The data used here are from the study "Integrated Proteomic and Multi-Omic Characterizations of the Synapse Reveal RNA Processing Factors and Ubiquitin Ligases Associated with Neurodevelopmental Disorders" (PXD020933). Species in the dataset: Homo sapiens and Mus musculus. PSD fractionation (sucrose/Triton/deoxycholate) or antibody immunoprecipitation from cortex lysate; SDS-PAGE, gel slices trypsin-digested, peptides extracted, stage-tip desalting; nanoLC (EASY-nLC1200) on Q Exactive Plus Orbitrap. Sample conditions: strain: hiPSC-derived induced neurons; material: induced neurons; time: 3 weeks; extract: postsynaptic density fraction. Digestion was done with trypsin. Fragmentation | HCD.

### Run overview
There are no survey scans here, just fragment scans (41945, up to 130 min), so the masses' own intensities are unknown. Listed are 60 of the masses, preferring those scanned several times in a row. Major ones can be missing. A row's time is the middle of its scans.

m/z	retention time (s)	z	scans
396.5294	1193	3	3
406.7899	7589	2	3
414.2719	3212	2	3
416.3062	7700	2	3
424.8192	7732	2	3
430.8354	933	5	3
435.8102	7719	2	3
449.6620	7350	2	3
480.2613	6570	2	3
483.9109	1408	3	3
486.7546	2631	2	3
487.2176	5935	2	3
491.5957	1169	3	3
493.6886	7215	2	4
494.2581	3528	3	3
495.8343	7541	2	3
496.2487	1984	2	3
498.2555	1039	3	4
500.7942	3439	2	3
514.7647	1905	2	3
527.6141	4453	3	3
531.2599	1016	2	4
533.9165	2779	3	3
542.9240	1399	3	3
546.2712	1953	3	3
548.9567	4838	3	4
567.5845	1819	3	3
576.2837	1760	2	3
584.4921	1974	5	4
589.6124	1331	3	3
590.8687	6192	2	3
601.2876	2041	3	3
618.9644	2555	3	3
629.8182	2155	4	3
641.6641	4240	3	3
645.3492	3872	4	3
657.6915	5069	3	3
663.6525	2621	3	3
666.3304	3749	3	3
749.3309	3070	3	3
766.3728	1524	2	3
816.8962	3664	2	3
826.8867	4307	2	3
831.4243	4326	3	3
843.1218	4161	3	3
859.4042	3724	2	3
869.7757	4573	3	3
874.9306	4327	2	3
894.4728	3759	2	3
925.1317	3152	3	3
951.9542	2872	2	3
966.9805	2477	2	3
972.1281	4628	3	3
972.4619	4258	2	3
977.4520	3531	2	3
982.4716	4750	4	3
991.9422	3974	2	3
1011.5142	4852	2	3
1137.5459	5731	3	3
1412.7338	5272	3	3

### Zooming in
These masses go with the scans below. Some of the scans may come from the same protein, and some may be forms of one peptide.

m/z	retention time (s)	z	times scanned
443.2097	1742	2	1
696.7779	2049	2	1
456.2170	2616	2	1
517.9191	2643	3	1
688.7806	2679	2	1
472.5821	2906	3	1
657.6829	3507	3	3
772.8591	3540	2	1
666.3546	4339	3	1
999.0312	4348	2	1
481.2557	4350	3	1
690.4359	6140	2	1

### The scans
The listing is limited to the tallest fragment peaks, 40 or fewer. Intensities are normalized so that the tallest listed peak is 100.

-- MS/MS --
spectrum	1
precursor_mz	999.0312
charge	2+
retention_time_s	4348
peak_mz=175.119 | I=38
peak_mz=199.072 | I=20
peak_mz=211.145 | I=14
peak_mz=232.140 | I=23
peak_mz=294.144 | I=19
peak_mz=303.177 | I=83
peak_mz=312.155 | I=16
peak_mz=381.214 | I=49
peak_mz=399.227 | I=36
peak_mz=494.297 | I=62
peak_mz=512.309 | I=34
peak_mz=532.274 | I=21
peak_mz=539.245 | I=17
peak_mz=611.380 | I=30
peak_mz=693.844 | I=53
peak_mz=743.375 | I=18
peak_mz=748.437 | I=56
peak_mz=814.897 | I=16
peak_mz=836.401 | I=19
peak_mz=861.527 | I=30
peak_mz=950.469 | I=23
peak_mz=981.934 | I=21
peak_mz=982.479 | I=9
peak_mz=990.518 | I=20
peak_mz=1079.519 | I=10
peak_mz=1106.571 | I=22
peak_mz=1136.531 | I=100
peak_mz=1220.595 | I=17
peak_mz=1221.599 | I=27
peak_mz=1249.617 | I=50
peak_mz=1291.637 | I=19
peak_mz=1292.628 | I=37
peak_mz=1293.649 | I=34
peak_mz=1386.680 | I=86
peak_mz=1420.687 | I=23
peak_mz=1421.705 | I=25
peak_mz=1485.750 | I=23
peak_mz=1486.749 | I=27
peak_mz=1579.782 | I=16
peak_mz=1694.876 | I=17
Peak identities:
  175.119 y1
  303.177 y3
  950.469 y9
  1079.519 y10
  1136.531 y11
  1249.617 y12
  1386.680 y13
  693.844 y13²⁺
  1485.750 y14
  743.375 y14²⁺
  211.145 b2
  399.227 b4
  512.309 b5
  611.380 b6
  748.437 b7
  861.527 b8
  1694.876 b16
  381.214 b4-H2O
  494.297 b5-H2O
  990.518 parent-NH3²⁺
  1486.749 y14 M+1
Putative peptide: [Delta:H(2)C(2)]-LASTLVHLGEYQAAVDGAR (high)
Protein: Clathrin heavy chain 1 (CLTC, Q00610)

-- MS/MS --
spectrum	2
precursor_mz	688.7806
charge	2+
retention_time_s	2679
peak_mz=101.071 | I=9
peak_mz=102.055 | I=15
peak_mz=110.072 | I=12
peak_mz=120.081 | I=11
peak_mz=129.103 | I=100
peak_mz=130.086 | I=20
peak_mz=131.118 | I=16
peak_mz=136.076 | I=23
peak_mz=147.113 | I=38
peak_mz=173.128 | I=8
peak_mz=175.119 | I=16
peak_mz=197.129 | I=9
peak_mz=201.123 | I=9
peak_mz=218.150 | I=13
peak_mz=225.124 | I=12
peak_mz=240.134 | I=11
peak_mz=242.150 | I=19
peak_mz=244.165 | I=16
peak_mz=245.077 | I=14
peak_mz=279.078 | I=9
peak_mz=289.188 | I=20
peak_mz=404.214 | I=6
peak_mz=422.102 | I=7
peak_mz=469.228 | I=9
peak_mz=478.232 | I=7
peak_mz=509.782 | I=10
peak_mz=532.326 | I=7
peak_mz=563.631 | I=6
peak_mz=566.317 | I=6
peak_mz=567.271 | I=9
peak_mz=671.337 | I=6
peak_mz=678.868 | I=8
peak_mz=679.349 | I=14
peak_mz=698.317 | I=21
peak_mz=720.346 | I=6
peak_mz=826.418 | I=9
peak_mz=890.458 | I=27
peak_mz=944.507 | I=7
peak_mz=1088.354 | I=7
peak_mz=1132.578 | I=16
Peak identities:
  147.113 y1
  218.150 y2
  289.188 y3
  404.214 y4
  698.317 y6
  826.418 y7
  478.232 y8²⁺
  422.102 b3
  129.103 y1-H2O
  130.086 y1-NH3
  201.123 y2-NH3
  469.228 y8-H2O²⁺
  279.078 a2
  102.055 immonium E
  136.076 immonium Y
Putative peptide: C[Pyro-carbamidomethyl]YDEKMYDAAK (moderate)
Protein: Clathrin heavy chain 1 (CLTC, Q00610), if the peptide is right

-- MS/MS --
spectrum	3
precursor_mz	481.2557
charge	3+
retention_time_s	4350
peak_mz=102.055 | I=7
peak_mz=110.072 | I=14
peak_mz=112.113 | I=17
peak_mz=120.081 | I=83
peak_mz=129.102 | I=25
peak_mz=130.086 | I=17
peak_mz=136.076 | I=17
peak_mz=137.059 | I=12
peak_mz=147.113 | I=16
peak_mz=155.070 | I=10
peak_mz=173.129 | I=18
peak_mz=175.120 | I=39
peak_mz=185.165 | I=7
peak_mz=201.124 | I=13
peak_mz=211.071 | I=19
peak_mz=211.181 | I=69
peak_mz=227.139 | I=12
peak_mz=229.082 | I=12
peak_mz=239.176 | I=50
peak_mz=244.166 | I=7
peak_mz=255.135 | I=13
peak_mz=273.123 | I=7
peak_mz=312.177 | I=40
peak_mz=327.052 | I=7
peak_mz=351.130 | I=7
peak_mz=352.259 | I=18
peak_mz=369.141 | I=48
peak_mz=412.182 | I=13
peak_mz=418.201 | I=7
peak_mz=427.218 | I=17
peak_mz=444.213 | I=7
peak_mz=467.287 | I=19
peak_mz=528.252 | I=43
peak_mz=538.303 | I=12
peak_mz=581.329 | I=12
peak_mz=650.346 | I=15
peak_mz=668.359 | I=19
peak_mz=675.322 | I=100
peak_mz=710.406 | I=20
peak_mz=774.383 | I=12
Peak identities:
  175.120 y1
  312.177 y2
  528.252 y4
  675.322 y5
  774.383 y6
  239.176 b2
  352.259 b3
  467.287 b4
  581.329 b5
  668.359 b6
  650.346 b6-H2O
  112.113 a1
  211.181 a2
  102.055 immonium E
  110.072 immonium H
  120.081 immonium F
Putative peptide: [Delta:H(2)C(2)]-IVLDNSVFSEHR (high)
Protein: Clathrin heavy chain 1 (CLTC, Q00610) (or a close relative)

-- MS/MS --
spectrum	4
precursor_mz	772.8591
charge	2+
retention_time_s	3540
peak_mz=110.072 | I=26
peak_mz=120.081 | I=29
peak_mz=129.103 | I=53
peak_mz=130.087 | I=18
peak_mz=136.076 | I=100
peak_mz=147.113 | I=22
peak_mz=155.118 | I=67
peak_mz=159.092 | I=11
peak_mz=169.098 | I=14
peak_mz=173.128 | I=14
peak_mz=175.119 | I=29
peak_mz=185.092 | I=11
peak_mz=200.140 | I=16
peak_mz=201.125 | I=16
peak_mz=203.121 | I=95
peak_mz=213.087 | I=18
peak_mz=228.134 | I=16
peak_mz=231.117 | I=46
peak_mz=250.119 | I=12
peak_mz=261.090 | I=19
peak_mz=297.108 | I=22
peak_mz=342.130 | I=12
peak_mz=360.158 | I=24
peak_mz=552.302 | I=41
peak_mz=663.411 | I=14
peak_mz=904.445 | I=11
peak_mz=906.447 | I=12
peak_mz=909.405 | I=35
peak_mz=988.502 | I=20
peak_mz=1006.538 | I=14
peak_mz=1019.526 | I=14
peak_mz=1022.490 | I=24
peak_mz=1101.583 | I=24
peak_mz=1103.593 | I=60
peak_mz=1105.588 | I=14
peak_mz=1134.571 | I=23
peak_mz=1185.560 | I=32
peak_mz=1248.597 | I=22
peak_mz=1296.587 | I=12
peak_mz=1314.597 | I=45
Peak identities:
  297.108 y2
  909.405 y7
  1022.490 y8
  1185.560 y9
  1314.597 y10
  231.117 b2
  360.158 b3
  906.447 b7
  1019.526 b8
  1134.571 b9
  1248.597 b10
  1296.587 y10-H2O
  203.121 a2
  200.140 internal IN-CO
  228.134 internal IN
  261.090 internal ME
  136.076 immonium Y
Putative peptide: VMEYINRLDNYD (very high)
Protein: Clathrin heavy chain 1 (CLTC, Q00610)

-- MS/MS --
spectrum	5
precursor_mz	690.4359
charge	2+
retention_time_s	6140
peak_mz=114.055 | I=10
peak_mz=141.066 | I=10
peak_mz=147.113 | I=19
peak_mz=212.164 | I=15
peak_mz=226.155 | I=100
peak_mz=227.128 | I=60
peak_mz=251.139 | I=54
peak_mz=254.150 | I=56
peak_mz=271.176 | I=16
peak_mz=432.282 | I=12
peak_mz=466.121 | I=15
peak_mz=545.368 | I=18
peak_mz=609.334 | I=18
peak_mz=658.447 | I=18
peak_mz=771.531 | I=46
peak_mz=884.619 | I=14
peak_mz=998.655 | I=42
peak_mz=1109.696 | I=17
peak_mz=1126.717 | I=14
Peak identities:
  147.113 y1
  432.282 y4
  545.368 y5
  658.447 y6
  771.531 y7
  884.619 y8
  998.655 y9
  1126.717 y10
  141.066 b1
  254.150 b2
  609.334 b5
  1109.696 y10-NH3
  226.155 a2
Putative peptide: [Delta:H(2)C(2)]-NLQNLLILTAIK (moderate)
Protein: Clathrin heavy chain 1 (CLTC, Q00610) (or a close relative), if the peptide is right

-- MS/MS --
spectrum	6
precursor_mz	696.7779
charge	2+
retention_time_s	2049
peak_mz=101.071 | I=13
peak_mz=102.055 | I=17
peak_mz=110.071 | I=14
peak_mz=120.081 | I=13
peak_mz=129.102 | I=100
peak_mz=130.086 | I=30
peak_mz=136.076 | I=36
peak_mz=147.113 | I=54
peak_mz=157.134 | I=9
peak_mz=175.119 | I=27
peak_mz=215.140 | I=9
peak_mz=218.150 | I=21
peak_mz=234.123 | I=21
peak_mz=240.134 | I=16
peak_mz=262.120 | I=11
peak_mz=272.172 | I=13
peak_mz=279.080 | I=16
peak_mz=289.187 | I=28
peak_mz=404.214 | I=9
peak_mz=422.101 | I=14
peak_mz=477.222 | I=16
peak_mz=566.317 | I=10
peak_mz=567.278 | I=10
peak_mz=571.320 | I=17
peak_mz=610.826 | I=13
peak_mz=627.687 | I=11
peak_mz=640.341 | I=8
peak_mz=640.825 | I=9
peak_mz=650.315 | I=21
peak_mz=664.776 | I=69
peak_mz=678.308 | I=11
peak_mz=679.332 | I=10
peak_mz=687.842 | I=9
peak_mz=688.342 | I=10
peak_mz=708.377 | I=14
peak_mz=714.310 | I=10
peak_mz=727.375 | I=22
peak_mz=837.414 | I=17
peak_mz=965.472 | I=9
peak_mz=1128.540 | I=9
Peak identities:
  147.113 y1
  218.150 y2
  289.187 y3
  404.214 y4
  567.278 y5
  714.310 y6
  422.101 b3
  129.102 y1-H2O
  130.086 y1-NH3
  650.315 y6-CH4SO
  477.222 y8-H2O²⁺
  279.080 a2
  664.776 parent-CH4SO²⁺
  102.055 immonium E
  136.076 immonium Y
Putative peptide: C[Pyro-carbamidomethyl]YDEKM[Oxidation]YDAAK (moderate)
Protein: Clathrin heavy chain 1 (CLTC, Q00610), if the peptide is right

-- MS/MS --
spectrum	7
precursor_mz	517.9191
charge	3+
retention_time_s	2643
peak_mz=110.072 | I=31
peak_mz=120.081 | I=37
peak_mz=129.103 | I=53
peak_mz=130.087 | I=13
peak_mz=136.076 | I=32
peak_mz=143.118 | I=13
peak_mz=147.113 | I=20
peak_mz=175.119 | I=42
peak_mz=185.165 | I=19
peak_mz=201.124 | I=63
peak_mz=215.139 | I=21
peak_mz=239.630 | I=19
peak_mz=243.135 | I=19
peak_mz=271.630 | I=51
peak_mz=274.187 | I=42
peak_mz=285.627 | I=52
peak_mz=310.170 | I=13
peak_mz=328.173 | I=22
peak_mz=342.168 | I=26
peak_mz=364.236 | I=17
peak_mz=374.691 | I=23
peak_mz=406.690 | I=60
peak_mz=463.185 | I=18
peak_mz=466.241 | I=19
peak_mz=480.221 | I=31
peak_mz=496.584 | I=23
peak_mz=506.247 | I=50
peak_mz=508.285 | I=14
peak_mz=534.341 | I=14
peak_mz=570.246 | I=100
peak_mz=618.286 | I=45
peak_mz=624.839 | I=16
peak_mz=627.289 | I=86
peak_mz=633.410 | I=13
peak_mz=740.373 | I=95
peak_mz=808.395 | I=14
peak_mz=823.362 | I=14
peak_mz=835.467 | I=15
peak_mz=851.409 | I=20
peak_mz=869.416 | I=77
Peak identities:
  175.119 y1
  480.221 y3
  627.289 y4
  740.373 y5
  869.416 y6
  570.246 b4
  285.627 b4²⁺
  342.168 b5²⁺
  406.690 b6²⁺
  851.409 y6-H2O
  506.247 b4-CH4SO
  496.584 parent-CH4SO³⁺
  215.139 internal LE-CO
  243.135 internal LE
  110.072 immonium H
  120.081 immonium F
Putative peptide: M[Oxidation]REHLELFW[Dioxidation]SR (high)
Protein: Clathrin heavy chain 1 (CLTC, Q00610)

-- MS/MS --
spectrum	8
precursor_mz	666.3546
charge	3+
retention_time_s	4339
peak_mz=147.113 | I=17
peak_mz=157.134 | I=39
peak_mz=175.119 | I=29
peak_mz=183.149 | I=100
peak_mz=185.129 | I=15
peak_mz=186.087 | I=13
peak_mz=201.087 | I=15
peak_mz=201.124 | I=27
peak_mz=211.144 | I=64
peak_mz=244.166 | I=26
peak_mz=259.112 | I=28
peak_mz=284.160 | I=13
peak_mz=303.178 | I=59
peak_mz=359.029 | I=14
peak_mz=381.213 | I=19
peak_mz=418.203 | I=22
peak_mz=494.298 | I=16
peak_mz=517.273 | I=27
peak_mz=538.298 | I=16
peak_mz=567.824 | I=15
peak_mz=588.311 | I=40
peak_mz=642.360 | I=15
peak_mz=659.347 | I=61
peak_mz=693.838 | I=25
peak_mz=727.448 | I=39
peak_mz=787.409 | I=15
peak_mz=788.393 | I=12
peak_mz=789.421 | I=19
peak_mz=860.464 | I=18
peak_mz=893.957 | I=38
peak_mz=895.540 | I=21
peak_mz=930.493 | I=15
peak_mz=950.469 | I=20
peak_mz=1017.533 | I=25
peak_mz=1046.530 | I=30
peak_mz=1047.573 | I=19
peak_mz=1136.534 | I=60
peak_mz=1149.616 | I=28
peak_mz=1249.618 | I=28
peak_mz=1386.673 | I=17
Same neutral mass as scan 1, in a different charge state and at about the same time. Recurring here: scan 1's b2, y1, y3, y9, y11, y12, y13 and y13²⁺.
Peak identities:
  175.119 y1
  303.178 y3
  418.203 y4
  517.273 y5
  588.311 y6
  659.347 y7
  787.409 y8
  950.469 y9
  1136.534 y11
  1249.618 y12
  1386.673 y13
  693.838 y13²⁺
  893.957 y17²⁺
  211.144 b2
  381.213 b4-H2O
  494.298 b5-H2O
  183.149 a2
Putative peptide: [Delta:H(2)C(2)]-LASTLVHLGEYQAAVDGAR (moderate)
Protein: Clathrin heavy chain 1 (CLTC, Q00610), if the peptide is right

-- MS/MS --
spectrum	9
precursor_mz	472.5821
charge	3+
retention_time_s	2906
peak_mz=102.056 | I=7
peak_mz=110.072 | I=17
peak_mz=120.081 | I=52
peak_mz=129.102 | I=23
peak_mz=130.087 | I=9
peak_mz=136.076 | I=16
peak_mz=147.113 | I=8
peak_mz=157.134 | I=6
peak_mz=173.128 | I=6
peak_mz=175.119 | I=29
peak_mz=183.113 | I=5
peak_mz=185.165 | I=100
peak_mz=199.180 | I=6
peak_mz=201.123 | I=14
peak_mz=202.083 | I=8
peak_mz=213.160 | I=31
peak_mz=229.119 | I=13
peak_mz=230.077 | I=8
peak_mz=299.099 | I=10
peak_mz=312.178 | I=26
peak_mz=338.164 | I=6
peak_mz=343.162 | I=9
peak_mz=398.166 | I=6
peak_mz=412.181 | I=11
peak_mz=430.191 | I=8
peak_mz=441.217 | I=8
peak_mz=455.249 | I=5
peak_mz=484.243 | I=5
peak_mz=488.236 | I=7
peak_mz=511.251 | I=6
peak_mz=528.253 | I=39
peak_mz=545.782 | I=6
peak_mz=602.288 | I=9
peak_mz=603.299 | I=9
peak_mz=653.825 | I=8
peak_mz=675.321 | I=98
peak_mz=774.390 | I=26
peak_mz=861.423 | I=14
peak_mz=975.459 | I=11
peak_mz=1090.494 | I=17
Relative to scan 3, the neutral mass is about 26.02 Da lighter. The peaks in common include scan 3's y1, y2, y4, y5 and y6. Shifted by that mass: that scan's b2 to 213.160.
Peak identities:
  175.119 y1
  312.178 y2
  441.217 y3
  528.253 y4
  675.321 y5
  338.164 y5²⁺
  774.390 y6
  861.423 y7
  975.459 y8
  488.236 y8²⁺
  1090.494 y9
  602.288 y10²⁺
  213.160 b2
  185.165 a2
  201.123 internal LD-CO
  202.083 internal NS
  229.119 internal LD
  230.077 internal DN
  343.162 internal LDN
  430.191 internal LDNS
  102.056 immonium E
  110.072 immonium H
  120.081 immonium F
Putative peptide: IVLDNSVFSEHR (very high)
Protein: Clathrin heavy chain 1 (CLTC, Q00610) (or a close relative)

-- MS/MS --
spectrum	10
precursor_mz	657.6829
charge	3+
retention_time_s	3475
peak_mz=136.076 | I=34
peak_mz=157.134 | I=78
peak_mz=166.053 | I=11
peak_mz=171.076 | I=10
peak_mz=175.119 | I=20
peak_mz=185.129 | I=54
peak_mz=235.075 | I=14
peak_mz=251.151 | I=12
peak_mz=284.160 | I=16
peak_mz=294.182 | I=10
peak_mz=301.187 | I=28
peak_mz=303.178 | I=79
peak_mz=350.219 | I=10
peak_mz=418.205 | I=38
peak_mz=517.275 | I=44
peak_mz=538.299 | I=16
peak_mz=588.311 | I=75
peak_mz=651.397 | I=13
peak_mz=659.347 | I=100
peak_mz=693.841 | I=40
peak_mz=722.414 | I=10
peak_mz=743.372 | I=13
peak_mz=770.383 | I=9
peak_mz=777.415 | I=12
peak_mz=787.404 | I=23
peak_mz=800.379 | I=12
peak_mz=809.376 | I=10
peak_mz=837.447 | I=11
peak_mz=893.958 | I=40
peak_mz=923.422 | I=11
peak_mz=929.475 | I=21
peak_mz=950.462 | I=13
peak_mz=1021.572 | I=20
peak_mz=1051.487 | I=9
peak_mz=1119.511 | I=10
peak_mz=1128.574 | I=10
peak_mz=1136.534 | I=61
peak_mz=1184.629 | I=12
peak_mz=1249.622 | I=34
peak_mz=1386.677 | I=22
Compared with scan 1, this peptide measures about 26.02 Da lighter. The peaks in common include scan 1's y1, y3, y9, y11, y12, y13, y13²⁺ and y14²⁺. Shifted by that mass: scan 1's b2 to 185.129, b7 to 722.414.
Peak identities:
  175.119 y1
  303.178 y3
  418.205 y4
  517.275 y5
  588.311 y6
  659.347 y7
  787.404 y8
  950.462 y9
  1136.534 y11
  1249.622 y12
  1386.677 y13
  693.841 y13²⁺
  743.372 y14²⁺
  893.958 y17²⁺
  929.475 y18²⁺
  185.129 b2
  722.414 b7
  1021.572 b10
  1184.629 b11
  777.415 b15²⁺
  770.383 y8-NH3
  1119.511 y11-NH3
  157.134 a2
  251.151 internal HL
  350.219 internal LVH
  136.076 immonium Y
Putative peptide: LASTLVHLGEYQAAVDGAR (very high)
Protein: Clathrin heavy chain 1 (CLTC, Q00610)

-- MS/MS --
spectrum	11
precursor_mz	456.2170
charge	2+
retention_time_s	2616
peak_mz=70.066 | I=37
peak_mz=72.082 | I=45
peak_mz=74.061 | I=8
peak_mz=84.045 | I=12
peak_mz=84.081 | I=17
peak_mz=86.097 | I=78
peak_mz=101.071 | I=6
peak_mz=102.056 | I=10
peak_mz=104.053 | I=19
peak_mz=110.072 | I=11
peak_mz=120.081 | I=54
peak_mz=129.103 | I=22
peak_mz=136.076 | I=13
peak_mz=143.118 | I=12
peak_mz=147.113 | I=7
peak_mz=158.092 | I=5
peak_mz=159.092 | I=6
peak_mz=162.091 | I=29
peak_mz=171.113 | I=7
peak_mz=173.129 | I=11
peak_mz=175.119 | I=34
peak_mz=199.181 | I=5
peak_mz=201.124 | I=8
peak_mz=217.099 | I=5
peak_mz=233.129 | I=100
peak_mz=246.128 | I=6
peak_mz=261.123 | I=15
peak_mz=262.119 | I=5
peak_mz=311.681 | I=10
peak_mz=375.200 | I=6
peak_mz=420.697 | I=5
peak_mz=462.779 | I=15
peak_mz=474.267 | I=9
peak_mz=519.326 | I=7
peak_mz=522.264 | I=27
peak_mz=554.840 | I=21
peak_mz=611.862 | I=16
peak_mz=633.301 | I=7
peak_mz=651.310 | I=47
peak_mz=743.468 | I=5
Peak identities:
  175.119 y1
  375.200 y3
  522.264 y4
  651.310 y5
  261.123 b2
  158.092 y1-NH3
  633.301 y5-H2O
  70.066 a1
  233.129 a2
  84.045 immonium E-H2O
  102.056 immonium E
  120.081 immonium F
  136.076 immonium Y
Putative peptide: [Delta:H(2)C(2)]-AYEFAER (moderate)
Protein: Clathrin heavy chain 1 (CLTC, Q00610) (or a close relative), if the peptide is right

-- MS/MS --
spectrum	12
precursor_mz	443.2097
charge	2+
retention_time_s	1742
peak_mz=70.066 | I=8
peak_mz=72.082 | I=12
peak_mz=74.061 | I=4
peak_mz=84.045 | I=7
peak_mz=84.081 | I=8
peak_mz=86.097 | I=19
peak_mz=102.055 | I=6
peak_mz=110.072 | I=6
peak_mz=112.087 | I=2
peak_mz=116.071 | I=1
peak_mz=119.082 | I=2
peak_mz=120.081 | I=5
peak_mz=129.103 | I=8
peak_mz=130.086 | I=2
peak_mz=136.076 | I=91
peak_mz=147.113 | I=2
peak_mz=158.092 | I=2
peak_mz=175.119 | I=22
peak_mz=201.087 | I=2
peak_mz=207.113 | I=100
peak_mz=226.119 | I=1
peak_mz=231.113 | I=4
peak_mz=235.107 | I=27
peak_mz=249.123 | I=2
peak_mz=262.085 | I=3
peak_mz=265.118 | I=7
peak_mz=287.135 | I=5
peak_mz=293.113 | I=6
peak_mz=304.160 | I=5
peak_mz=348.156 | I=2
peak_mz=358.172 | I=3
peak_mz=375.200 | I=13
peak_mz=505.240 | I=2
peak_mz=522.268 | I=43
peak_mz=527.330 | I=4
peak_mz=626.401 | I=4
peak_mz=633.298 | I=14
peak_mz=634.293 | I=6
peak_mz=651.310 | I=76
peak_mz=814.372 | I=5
Peak identities:
  175.119 y1
  304.160 y2
  375.200 y3
  522.268 y4
  651.310 y5
  814.372 y6
  235.107 b2
  158.092 y1-NH3
  287.135 y2-NH3
  358.172 y3-NH3
  505.240 y4-NH3
  633.298 y5-H2O
  207.113 a2
  201.087 internal AE
  265.118 internal YE-CO
  293.113 internal YE
  348.156 internal EFA
  84.045 immonium E-H2O
  102.055 immonium E
  112.087 immonium R-NH3
  120.081 immonium F
  136.076 immonium Y
Putative peptide: AYEFAER (very high)
Protein: Clathrin heavy chain 1 (CLTC, Q00610) (or a close relative)

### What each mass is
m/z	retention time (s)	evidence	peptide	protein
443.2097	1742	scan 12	AYEFAER	CLTC (or a close relative)
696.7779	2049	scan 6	C[Pyro-carbamidomethyl]YDEKM[Oxidation]YDAAK (uncertain)	CLTC, if the peptide is right
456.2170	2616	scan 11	[Delta:H(2)C(2)]-AYEFAER (uncertain)	CLTC (or a close relative), if the peptide is right
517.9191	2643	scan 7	M[Oxidation]REHLELFW[Dioxidation]SR	CLTC
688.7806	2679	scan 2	C[Pyro-carbamidomethyl]YDEKMYDAAK (uncertain)	CLTC, if the peptide is right
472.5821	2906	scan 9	IVLDNSVFSEHR	CLTC (or a close relative)
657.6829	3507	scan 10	LASTLVHLGEYQAAVDGAR	CLTC
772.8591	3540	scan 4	VMEYINRLDNYD	CLTC
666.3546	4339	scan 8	[Delta:H(2)C(2)]-LASTLVHLGEYQAAVDGAR (uncertain)	CLTC, if the peptide is right
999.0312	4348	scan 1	[Delta:H(2)C(2)]-LASTLVHLGEYQAAVDGAR	CLTC
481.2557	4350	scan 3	[Delta:H(2)C(2)]-IVLDNSVFSEHR	CLTC (or a close relative)
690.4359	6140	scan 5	[Delta:H(2)C(2)]-NLQNLLILTAIK (uncertain)	CLTC (or a close relative), if the peptide is right

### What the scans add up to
- Scans 1, 3, 4, 7, 9, 10 and 12: 5 peptides of Clathrin heavy chain 1 (CLTC, Q00610). These scans cover residues 1011-1022, 1040-1051, 1095-1101, 1227-1245 and 1332-1342 of its 1675 residues. 2 of the peptides could also come from a close relative. Scans 2, 5, 6, 8 and 11 may belong here too.